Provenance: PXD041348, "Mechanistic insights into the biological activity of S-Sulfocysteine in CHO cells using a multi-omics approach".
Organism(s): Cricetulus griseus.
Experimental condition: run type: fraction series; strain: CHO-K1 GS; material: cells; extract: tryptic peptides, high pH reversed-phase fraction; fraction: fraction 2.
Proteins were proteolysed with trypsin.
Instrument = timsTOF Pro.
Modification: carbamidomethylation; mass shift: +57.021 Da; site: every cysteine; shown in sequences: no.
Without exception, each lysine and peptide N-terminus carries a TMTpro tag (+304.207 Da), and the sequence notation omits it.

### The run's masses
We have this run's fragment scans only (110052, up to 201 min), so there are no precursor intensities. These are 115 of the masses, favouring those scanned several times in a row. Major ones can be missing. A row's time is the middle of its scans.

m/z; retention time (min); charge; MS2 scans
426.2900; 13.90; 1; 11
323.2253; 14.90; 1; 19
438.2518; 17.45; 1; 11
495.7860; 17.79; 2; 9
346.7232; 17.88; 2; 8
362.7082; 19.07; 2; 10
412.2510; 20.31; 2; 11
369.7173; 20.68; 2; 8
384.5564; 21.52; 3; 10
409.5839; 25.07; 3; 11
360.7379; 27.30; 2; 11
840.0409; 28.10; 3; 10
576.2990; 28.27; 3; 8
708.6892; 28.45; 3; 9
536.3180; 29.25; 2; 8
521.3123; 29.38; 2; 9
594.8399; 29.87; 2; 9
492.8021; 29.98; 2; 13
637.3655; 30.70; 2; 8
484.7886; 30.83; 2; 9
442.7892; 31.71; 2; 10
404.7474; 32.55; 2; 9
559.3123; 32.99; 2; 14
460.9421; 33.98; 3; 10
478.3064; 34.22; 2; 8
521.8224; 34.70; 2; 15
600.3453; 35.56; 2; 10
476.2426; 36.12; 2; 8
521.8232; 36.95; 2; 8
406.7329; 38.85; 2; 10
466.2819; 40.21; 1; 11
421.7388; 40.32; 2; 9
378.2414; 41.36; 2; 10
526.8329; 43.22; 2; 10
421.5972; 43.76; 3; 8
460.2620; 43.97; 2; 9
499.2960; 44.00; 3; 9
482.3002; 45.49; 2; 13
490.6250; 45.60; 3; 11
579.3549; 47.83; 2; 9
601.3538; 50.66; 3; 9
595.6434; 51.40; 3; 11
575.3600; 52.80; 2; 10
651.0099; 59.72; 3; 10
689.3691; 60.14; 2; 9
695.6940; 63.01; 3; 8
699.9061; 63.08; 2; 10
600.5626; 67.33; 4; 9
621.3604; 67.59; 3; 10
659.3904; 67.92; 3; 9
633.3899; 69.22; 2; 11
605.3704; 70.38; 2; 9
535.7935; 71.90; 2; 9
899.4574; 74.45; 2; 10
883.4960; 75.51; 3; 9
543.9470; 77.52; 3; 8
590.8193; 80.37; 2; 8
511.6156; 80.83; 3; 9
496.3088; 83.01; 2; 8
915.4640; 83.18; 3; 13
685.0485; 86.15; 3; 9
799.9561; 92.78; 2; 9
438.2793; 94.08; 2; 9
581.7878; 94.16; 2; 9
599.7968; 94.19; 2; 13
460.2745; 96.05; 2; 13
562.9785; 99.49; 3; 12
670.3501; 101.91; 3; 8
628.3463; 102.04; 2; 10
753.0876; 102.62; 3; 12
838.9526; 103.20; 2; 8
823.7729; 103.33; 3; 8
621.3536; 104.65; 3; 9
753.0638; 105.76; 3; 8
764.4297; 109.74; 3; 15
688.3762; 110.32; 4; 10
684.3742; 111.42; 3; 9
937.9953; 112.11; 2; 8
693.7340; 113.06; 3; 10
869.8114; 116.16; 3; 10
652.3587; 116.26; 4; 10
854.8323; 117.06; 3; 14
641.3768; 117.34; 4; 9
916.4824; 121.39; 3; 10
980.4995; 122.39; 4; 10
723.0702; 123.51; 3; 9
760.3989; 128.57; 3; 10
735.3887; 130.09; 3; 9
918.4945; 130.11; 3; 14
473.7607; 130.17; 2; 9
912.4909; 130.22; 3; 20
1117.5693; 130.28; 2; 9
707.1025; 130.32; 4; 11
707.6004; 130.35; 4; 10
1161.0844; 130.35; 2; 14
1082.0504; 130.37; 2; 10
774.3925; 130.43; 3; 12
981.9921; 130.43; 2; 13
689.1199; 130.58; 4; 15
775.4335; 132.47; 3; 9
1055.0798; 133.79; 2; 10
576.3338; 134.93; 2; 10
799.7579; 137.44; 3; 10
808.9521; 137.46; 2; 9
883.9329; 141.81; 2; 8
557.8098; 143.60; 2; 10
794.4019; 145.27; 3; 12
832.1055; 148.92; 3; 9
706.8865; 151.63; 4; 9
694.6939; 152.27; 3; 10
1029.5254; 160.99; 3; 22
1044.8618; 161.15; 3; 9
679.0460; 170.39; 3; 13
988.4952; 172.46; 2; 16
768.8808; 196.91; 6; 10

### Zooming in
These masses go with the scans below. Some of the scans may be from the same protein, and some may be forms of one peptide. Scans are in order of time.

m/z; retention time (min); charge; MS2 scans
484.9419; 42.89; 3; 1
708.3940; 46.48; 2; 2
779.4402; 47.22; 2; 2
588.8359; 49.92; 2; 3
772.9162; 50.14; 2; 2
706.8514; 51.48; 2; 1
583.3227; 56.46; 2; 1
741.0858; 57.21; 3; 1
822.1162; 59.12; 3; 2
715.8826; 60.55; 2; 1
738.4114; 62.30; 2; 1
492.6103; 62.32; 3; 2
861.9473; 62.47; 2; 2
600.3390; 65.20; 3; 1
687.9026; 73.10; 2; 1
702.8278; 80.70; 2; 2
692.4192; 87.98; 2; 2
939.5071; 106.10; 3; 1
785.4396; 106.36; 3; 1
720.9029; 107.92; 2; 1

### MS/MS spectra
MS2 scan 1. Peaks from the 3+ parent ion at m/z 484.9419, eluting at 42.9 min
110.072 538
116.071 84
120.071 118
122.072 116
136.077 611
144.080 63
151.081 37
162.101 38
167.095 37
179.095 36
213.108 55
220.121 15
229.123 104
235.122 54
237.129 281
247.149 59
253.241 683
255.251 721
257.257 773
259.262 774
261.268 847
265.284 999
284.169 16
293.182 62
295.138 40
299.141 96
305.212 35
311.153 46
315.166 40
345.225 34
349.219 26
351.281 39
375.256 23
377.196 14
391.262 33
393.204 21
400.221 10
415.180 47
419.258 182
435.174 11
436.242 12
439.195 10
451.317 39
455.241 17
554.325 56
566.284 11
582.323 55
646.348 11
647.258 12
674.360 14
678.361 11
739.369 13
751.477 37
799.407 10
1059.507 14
Top candidate: unidentified

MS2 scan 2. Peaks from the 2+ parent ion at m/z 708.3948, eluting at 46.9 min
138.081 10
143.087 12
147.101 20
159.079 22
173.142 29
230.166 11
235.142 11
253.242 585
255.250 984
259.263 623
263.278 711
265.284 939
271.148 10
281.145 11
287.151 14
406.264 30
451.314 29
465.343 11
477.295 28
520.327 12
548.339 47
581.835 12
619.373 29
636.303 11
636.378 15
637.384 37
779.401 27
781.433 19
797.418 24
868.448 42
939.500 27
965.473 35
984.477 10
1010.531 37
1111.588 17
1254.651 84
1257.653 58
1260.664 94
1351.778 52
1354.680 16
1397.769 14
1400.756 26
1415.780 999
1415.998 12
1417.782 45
Top candidate: TAAACGEK
Probability: 90%
Annotated peaks: 1415.78 -> precursor, 548.34 -> b3, 868.45 -> y5, 637.38 -> y3, 1010.53 -> y7, 965.47 -> b7, 406.26 -> b1, 451.31 -> y1, 619.37 -> b4, 477.30 -> b2, 779.40 -> b5, 939.50 -> y6, 797.42 -> y4

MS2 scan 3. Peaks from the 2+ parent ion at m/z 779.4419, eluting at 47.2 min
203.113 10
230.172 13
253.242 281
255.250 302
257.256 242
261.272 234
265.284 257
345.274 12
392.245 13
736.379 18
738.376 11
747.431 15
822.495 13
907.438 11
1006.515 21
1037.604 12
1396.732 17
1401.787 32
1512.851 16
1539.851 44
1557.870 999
Top candidate: SESQGNVTK
Probability: 90%
Annotated peaks: 1557.87 -> precursor, 1006.52 -> b7, 736.38 -> b4, 822.50 -> y5, 392.25 -> b1, 1037.60 -> y7, 907.44 -> b6

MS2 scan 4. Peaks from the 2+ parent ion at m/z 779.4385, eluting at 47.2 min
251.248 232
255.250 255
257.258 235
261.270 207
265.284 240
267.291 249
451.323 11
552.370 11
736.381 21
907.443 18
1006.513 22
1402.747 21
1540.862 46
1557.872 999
The same precursor as scan 3 and at about the same time. Recurring here: scan 3's b4, b6 and b7.
Top candidate: SESQGNVTK
Probability: 90%
Annotated peaks: 1557.87 -> precursor, 1006.51 -> b7, 736.38 -> b4, 907.44 -> b6, 552.37 -> y2, 451.32 -> y1

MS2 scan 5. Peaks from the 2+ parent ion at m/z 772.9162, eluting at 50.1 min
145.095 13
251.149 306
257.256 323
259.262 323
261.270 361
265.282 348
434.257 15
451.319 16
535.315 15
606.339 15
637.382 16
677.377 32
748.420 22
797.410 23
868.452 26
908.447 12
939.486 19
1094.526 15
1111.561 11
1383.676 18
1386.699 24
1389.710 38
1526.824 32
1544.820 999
Compared with scan 2, the neutral mass is about 129.04 Da heavier. Recurring here: that scan's y1, y3, y4, y5 and y6. Shifted by that mass: scan 2's b2 to 606.34 (b3 here), b3 to 677.38 (b4 here), b4 to 748.42 (b5 here), b5 to 908.45 (b6 here), b7 to 1094.53 (b8 here).
Top candidate: ETAAACGEK
Probability: 90%
Annotated peaks: 1544.82 -> precursor, 677.38 -> b4, 868.45 -> y5, 797.41 -> y4, 748.42 -> b5, 939.49 -> y6, 637.38 -> y3, 451.32 -> y1, 1094.53 -> b8, 434.26 -> b1, 606.34 -> b3, 908.45 -> b6, 1111.56 -> y8

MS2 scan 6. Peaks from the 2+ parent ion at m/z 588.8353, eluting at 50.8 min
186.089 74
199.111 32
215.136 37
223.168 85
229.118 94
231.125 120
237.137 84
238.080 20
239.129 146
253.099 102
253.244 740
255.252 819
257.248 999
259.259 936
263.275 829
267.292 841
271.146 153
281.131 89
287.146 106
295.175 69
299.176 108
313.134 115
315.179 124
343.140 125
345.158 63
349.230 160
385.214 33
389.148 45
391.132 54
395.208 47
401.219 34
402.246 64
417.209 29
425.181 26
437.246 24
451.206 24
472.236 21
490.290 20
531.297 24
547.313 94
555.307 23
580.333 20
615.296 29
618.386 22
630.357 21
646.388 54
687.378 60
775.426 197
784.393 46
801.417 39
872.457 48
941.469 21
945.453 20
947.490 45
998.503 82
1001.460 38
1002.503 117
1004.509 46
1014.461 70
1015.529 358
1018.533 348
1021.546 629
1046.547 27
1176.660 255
Top candidate: ANGVEINR
Probability: 90%
Annotated peaks: 1176.66 -> precursor, 775.43 -> b5, 547.31 -> b3, 402.25 -> y3, 687.38 -> y6, 646.39 -> b4, 784.39 -> y7-NH3, 801.42 -> y7, 401.22 -> y7++, 385.21 -> y3-NH3, 531.30 -> y4, 618.39 -> a4, 630.36 -> y5, 490.29 -> b2, 580.33 -> precursor-NH3++

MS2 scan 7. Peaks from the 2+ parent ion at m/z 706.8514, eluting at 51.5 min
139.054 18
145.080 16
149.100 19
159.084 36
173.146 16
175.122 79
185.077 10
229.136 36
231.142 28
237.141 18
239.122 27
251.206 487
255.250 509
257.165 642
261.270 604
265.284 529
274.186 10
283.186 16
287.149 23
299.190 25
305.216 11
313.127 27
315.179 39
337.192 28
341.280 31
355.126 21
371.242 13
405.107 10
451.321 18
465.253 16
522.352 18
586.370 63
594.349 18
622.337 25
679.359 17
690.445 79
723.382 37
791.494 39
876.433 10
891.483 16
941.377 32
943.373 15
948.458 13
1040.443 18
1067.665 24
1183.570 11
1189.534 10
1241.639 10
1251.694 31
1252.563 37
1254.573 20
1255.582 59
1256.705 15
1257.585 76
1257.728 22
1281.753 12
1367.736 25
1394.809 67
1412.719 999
Top candidate: CCSDNVVVR
Probability: 99%
Annotated peaks: 257.17 -> y2-NH3, 175.12 -> y1, 586.37 -> y5, 941.38 -> b5, 1040.44 -> b6, 465.25 -> b1, 948.46 -> y8, 305.22 -> whole tag, 274.19 -> y2
Likely also present: TSETPAAK, 2+, precursor 706.92. Ions: 451.32 -> y1, 622.34 -> b3, 690.45 -> y4, 723.38 -> b4, 791.49 -> y5

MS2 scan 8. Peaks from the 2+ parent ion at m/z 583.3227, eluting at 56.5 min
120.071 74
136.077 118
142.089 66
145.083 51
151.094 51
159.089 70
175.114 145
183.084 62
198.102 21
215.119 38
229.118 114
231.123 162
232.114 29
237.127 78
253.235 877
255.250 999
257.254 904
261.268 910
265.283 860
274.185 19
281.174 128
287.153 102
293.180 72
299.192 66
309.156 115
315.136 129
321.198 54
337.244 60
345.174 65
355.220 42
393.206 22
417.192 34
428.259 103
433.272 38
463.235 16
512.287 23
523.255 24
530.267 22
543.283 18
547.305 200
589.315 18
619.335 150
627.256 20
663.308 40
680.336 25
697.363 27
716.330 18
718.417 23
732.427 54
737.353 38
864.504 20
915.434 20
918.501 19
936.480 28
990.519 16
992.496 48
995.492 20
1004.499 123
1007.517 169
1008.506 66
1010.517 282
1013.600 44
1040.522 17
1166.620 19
Top candidate: QADICVR
Probability: 90%
Annotated peaks: 547.31 -> y4, 619.34 -> b3, 732.43 -> b4, 433.27 -> b1, 417.19 -> y3-NH3, 530.27 -> y4-NH3, 274.19 -> y2, 716.33 -> y6-NH3

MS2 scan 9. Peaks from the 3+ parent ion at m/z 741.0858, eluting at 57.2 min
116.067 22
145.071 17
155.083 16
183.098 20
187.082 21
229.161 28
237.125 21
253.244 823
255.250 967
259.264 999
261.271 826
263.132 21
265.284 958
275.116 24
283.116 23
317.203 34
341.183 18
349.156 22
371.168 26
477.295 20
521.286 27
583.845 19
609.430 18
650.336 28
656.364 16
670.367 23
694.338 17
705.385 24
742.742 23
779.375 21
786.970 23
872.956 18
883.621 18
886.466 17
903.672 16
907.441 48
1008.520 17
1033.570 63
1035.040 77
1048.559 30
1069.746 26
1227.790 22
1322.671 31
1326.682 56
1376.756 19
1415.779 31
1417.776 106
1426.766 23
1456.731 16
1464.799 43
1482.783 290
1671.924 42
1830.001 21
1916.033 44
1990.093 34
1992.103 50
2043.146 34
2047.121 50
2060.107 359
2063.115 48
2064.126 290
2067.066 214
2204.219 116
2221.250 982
Top candidate: SEEEQSSASVKK
Probability: 90%
Annotated peaks: 2221.25 -> precursor, 907.44 -> b5, 650.34 -> b3, 521.29 -> b2, 1227.79 -> y6, 1830.00 -> y11, 779.38 -> b4, 883.62 -> y2

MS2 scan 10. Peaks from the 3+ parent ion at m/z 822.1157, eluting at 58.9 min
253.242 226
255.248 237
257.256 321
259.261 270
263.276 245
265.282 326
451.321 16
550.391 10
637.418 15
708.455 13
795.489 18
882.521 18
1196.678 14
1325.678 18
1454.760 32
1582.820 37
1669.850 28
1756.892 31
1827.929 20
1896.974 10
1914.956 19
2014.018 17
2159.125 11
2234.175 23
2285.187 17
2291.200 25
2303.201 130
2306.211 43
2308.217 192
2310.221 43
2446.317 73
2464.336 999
Top candidate: NEKSEEEQSSASVK
Probability: 90%
Annotated peaks: 2464.34 -> precursor, 1582.82 -> b8, 1454.76 -> b7, 1756.89 -> b10, 1669.85 -> b9, 1827.93 -> b11, 1914.96 -> b12, 795.49 -> y5, 882.52 -> y6, 2014.02 -> b13, 451.32 -> y1, 637.42 -> y3, 1196.68 -> b5, 708.46 -> y4, 550.39 -> y2

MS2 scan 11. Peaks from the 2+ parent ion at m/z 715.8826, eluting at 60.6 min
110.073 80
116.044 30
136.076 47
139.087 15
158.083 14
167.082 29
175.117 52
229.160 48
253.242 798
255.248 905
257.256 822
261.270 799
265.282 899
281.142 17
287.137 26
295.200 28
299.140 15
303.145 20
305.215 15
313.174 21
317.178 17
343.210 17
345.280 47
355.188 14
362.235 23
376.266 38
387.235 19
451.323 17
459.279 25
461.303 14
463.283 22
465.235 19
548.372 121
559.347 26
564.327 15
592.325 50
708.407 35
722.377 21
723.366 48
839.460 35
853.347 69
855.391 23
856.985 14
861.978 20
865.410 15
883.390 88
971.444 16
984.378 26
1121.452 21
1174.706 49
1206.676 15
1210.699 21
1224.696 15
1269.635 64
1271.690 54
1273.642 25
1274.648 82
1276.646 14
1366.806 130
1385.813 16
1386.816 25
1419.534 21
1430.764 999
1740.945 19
Top candidate: GTEMCPK
Probability: 90%
Annotated peaks: 1430.76 -> precursor, 548.37 -> y2, 883.39 -> b5, 592.33 -> b3, 723.37 -> b4, 708.41 -> y3, 362.24 -> b1, 463.28 -> b2, 451.32 -> y1, 564.33 -> a3, 305.22 -> whole tag

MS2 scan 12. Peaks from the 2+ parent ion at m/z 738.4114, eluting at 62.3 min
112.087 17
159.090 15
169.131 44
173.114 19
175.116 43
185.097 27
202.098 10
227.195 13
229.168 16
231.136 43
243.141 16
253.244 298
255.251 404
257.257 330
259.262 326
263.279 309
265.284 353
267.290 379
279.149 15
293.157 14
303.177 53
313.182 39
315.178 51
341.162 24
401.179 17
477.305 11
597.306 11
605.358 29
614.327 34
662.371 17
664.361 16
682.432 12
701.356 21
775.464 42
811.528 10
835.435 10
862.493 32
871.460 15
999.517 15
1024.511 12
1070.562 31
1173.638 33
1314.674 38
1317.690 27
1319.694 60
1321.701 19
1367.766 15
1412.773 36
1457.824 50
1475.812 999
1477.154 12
Top candidate: TAQGLSPVDQR
Probability: 90%
Annotated peaks: 1475.81 -> precursor, 303.18 -> y2, 175.12 -> y1, 775.46 -> b5, 614.33 -> y5, 1173.64 -> b9, 862.49 -> b6, 1070.56 -> y10, 605.36 -> b3, 701.36 -> y6, 401.18 -> y3-NH3, 112.09 -> imm(R-NH3), 662.37 -> b4, 999.52 -> y9, 871.46 -> y8, 597.31 -> y5-NH3, 477.31 -> b2

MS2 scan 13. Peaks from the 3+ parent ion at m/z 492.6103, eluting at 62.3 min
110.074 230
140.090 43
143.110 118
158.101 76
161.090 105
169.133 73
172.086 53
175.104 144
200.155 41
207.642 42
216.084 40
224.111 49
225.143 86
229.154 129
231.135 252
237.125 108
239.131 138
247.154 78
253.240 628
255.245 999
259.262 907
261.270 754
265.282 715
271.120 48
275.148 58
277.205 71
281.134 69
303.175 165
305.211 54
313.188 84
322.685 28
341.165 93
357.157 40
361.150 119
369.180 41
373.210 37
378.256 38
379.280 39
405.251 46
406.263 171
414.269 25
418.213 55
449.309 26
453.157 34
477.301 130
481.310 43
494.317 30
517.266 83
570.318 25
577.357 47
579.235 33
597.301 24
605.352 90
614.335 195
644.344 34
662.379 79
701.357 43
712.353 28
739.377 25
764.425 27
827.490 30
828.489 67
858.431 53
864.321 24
The same neutral mass as scan 12, at another charge and at about the same time. Recurring here: that scan's b2, b3, b4, y2, y5 and y6.
Top candidate: TAQGLSPVDQR
Probability: 90%
Annotated peaks: 614.34 -> y5, 406.26 -> b1, 303.18 -> y2, 477.30 -> b2, 605.35 -> b3, 517.27 -> y4, 662.38 -> b4, 577.36 -> a3, 701.36 -> y6, 449.31 -> a2, 597.30 -> y5-NH3

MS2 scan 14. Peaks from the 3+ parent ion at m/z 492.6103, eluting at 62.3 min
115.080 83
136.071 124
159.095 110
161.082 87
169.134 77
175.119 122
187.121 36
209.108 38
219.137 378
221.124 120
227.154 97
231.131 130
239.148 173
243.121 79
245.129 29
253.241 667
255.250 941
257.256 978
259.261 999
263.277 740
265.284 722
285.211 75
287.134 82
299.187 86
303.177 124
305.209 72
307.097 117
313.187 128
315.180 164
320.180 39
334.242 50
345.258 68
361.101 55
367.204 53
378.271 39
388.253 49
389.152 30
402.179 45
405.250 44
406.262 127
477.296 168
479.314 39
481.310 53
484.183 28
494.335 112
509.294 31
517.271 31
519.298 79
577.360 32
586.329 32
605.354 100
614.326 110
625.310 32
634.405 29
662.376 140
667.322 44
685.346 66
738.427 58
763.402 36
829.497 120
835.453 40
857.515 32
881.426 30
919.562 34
The same precursor as scan 13 and at about the same time. The peaks in common include that scan's b1, b2, b3, b4, y2, y4 and y5.
Top candidate: TAQGLSPVDQR
Probability: 90%
Annotated peaks: 477.30 -> b2, 662.38 -> b4, 406.26 -> b1, 303.18 -> y2, 175.12 -> y1, 614.33 -> y5, 605.35 -> b3, 378.27 -> a1, 577.36 -> a3, 517.27 -> y4

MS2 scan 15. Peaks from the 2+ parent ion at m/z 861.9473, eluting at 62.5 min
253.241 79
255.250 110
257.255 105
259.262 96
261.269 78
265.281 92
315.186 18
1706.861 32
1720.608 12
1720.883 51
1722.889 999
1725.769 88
Top candidate: VNTNSELSPSAGSR
Probability: 60%
Annotated peaks: 1722.89 -> precursor

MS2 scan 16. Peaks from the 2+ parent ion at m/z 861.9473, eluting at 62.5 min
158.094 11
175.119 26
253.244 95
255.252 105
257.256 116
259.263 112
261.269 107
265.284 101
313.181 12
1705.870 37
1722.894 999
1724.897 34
Top candidate: VNTNSELSPSAGSR
Probability: 60%
Annotated peaks: 1722.89 -> precursor, 175.12 -> y1, 158.09 -> y1-NH3

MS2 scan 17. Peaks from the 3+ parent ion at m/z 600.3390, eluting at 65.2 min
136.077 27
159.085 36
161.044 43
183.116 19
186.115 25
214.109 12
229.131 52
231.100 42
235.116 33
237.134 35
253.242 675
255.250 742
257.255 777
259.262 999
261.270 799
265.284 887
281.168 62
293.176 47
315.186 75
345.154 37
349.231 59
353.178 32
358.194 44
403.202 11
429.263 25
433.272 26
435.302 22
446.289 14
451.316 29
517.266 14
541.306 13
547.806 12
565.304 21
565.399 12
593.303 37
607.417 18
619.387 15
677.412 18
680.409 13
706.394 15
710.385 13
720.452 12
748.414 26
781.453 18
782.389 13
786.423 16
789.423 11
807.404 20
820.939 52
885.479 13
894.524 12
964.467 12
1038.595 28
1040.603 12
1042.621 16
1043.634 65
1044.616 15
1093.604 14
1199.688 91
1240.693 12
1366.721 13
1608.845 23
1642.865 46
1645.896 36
Top candidate: QCIEEVEKR
Probability: 90%
Annotated peaks: 593.30 -> b2, 433.27 -> b1, 565.30 -> a2, 607.42 -> y2, 706.39 -> b3, 1093.60 -> y6, 1366.72 -> y8, 964.47 -> b5

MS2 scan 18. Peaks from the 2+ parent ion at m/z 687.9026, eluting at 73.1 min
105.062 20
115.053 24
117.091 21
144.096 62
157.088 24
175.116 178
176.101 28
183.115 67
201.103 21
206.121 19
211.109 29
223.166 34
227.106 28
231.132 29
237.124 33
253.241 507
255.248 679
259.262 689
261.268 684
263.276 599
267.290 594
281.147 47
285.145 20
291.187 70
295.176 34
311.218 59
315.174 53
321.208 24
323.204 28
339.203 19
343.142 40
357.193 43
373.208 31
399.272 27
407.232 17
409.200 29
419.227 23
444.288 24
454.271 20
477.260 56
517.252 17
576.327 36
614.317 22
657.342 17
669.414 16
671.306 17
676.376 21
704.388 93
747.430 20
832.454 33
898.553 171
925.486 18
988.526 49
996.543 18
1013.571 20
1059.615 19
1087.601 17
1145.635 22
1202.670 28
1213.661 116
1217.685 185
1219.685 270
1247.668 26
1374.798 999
Top candidate: GDVQQVGVIR
Probability: 90%
Annotated peaks: 1374.80 -> precursor, 175.12 -> y1, 898.55 -> y8, 704.39 -> b4, 477.26 -> b2, 988.53 -> b7, 576.33 -> b3, 832.45 -> b5, 444.29 -> y4, 1013.57 -> y9, 996.54 -> y9-NH3, 1087.60 -> b8

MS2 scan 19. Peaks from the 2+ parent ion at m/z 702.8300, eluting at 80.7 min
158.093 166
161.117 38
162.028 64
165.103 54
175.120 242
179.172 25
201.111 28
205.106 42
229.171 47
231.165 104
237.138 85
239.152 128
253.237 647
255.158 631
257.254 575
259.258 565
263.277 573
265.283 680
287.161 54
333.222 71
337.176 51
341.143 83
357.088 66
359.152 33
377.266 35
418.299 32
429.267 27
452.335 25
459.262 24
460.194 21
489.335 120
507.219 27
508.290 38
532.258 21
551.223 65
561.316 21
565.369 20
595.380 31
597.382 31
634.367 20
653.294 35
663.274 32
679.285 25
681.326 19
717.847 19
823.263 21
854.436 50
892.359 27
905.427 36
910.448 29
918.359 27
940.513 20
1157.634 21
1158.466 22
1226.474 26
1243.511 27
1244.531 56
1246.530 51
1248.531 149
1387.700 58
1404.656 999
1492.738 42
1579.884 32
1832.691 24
Top candidate: LFCETCDR
Probability: 90%
Annotated peaks: 1404.66 -> precursor, 175.12 -> y1, 158.09 -> y1-NH3, 551.22 -> y4, 854.44 -> b4, 418.30 -> b1, 823.26 -> y6-NH3, 565.37 -> b2

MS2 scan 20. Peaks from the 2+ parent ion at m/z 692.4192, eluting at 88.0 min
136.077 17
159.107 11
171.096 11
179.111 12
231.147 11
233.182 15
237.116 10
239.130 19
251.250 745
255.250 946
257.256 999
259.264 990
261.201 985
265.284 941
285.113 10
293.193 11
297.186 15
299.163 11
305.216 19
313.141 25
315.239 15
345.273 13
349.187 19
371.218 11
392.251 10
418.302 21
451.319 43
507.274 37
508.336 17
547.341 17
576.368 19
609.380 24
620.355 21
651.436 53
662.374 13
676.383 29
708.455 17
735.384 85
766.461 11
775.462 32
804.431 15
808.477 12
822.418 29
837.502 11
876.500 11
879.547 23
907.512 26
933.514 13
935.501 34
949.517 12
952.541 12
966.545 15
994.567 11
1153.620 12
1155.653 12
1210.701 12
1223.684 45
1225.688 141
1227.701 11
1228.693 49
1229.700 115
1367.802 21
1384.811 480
Top candidate: LEEVTGK
Probability: 90%
Annotated peaks: 451.32 -> y1, 775.46 -> b4, 676.38 -> b3, 609.38 -> y3, 418.30 -> b1, 305.22 -> whole tag, 508.34 -> y2, 708.46 -> y4, 547.34 -> b2, 966.55 -> y6, 933.51 -> b6, 949.52 -> y6-NH3, 837.50 -> y5, 876.50 -> b5
Likely also present: SDLDSLK, 2+, precursor 693.40. Ions: 507.27 -> b2, 620.36 -> b3, 651.44 -> y3, 735.38 -> b4, 766.46 -> y4, 822.42 -> b5, 879.55 -> y5, 935.50 -> b6, 994.57 -> y6

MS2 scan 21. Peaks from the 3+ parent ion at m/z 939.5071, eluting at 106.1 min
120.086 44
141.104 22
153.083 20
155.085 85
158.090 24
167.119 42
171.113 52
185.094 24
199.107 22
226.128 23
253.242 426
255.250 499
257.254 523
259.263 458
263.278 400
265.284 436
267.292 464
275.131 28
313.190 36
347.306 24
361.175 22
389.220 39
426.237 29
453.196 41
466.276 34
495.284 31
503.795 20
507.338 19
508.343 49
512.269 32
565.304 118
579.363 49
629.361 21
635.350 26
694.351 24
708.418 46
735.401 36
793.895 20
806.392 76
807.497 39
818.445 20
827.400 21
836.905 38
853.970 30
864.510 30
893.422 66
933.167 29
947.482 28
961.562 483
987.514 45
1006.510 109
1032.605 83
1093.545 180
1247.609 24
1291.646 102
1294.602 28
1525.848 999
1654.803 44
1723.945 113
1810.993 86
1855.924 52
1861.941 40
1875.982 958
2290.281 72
Top candidate: SQGGGDSISPTPPEGLAPGVEAGK
Probability: 90%
Annotated peaks: 1525.85 -> y13, 961.56 -> y7, 1093.55 -> b9, 1723.95 -> y15, 1006.51 -> b8, 1291.65 -> b11, 1810.99 -> y16, 1032.61 -> y8, 806.39 -> b6, 893.42 -> b7, 1855.92 -> b17, 508.34 -> y2, 708.42 -> y4, 1654.80 -> b15-NH3, 807.50 -> y5, 853.97 -> y15-NH3++, 864.51 -> y6

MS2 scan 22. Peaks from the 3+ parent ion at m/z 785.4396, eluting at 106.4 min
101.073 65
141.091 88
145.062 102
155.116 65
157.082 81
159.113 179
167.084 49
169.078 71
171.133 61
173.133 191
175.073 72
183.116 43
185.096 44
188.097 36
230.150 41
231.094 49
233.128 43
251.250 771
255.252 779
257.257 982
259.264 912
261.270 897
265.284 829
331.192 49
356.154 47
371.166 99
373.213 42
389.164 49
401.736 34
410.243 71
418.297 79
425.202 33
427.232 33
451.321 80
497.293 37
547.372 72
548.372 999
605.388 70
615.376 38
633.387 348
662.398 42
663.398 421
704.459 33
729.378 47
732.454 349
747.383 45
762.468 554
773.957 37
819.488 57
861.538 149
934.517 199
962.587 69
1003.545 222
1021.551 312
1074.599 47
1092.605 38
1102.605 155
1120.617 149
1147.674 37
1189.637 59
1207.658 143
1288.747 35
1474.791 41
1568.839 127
Top candidate: LSQVSDSVSGQTVVDPK
Probability: 99%
Annotated peaks: 548.37 -> y2, 762.47 -> y4, 663.40 -> y3, 732.45 -> b4, 633.39 -> b3, 1021.55 -> b7, 1003.55 -> b7-H2O, 934.52 -> b6, 1102.61 -> b8-H2O, 861.54 -> y5, 1120.62 -> b8, 1207.66 -> b9, 451.32 -> y1, 418.30 -> b1, 605.39 -> a3, 962.59 -> y6, 1189.64 -> b9-H2O, 819.49 -> b5, 389.16 -> internal VSDS, 615.38 -> b3-H2O, 1147.67 -> y8, 704.46 -> a4

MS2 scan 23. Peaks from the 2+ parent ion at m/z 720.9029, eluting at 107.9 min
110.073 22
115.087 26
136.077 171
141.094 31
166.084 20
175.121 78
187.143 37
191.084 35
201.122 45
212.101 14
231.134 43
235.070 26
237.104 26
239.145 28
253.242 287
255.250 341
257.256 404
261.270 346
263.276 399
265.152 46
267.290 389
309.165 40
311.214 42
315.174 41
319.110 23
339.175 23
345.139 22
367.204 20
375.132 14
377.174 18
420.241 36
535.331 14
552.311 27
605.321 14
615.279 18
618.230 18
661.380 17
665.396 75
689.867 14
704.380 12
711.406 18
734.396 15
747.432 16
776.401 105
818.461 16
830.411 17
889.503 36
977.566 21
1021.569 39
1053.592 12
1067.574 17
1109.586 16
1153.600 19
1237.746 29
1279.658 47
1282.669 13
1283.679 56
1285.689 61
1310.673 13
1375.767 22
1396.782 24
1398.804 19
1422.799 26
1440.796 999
Top candidate: DIQDIYTIR
Probability: 90%
Annotated peaks: 1440.80 -> precursor, 136.08 -> imm(Y), 776.40 -> b4, 175.12 -> y1, 665.40 -> y5, 1021.57 -> y8, 420.24 -> b1, 889.50 -> b5, 552.31 -> y4, 1153.60 -> b7, 661.38 -> b3

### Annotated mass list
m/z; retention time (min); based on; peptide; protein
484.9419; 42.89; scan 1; unlabelled; -
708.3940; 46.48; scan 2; TAAACGEK; TSN
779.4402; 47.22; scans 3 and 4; SESQGNVTK; Pds5a
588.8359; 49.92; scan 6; ANGVEINR; Pre-mRNA-processing factor 6 (A0A8C2MW44)
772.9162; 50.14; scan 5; ETAAACGEK; TSN
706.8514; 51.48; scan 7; CCSDNVVVR; Focad
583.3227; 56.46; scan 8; QADICVR; Pds5a
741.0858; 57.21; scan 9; SEEEQSSASVKK; Hnrnpc
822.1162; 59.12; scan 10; NEKSEEEQSSASVK; Hnrnpc
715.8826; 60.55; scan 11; GTEMCPK; Pre-mRNA-processing factor 6 (A0A8C2MW44)
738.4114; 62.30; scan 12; TAQGLSPVDQR; Trim33
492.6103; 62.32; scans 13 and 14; TAQGLSPVDQR; Trim33
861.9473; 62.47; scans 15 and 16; VNTNSELSPSAGSR (uncertain); Pds5a, if the peptide is right
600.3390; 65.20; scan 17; QCIEEVEKR; Abr
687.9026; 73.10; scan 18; GDVQQVGVIR; Trim33
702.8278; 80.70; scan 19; LFCETCDR; Trim33
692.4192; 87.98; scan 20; LEEVTGK; Pre-mRNA-processing factor 6 (A0A8C2MW44)
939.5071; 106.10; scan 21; SQGGGDSISPTPPEGLAPGVEAGK; Abr
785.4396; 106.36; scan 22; LSQVSDSVSGQTVVDPK; Pre-mRNA-processing factor 6 (A0A8C2MW44)
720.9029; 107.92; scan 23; DIQDIYTIR; Focad

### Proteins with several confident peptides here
- Scans 2 and 5: 2 peptides of Translin (TSN, P97891). These scans cover residues 220-228 of its 228 residues.
- Scans 3, 4 and 8: 2 peptides of PDS5 cohesin associated factor A (Pds5a, A0A8C2LFI0). These scans cover residues 584-590 and 1275-1283 of its 1336 residues. Scans 15 and 16 may belong here too.
- Scans 6, 11, 20 and 22: 4 peptides of Pre-mRNA-processing factor 6 (LOC100767706, A0A8C2MW44). These scans cover residues 255-271, 318-324, 335-341 and 496-503 of its 941 residues.
- Scans 7 and 23: 2 peptides of Focadhesin (Focad, A0A8C2MMF3). These scans cover residues 55-63 and 123-131 of its 1798 residues.
- Scans 9 and 10: 2 peptides of Heterogeneous nuclear ribonucleoprotein C (Hnrnpc, A0A061IJX8). These scans cover residues 238-252 of its 314 residues.
- Scans 12, 13, 14, 18 and 19: 3 peptides of E3 ubiquitin-protein ligase TRIM33 (Trim33, A0A8C2M4I1). These scans cover residues 172-181, 287-294 and 954-964 of its 1127 residues.
- Scans 17 and 21: 2 peptides of Active breakpoint cluster region-related protein (Abr, A0A9J7GF21). These scans cover residues 387-410 and 997-1005 of its 1190 residues.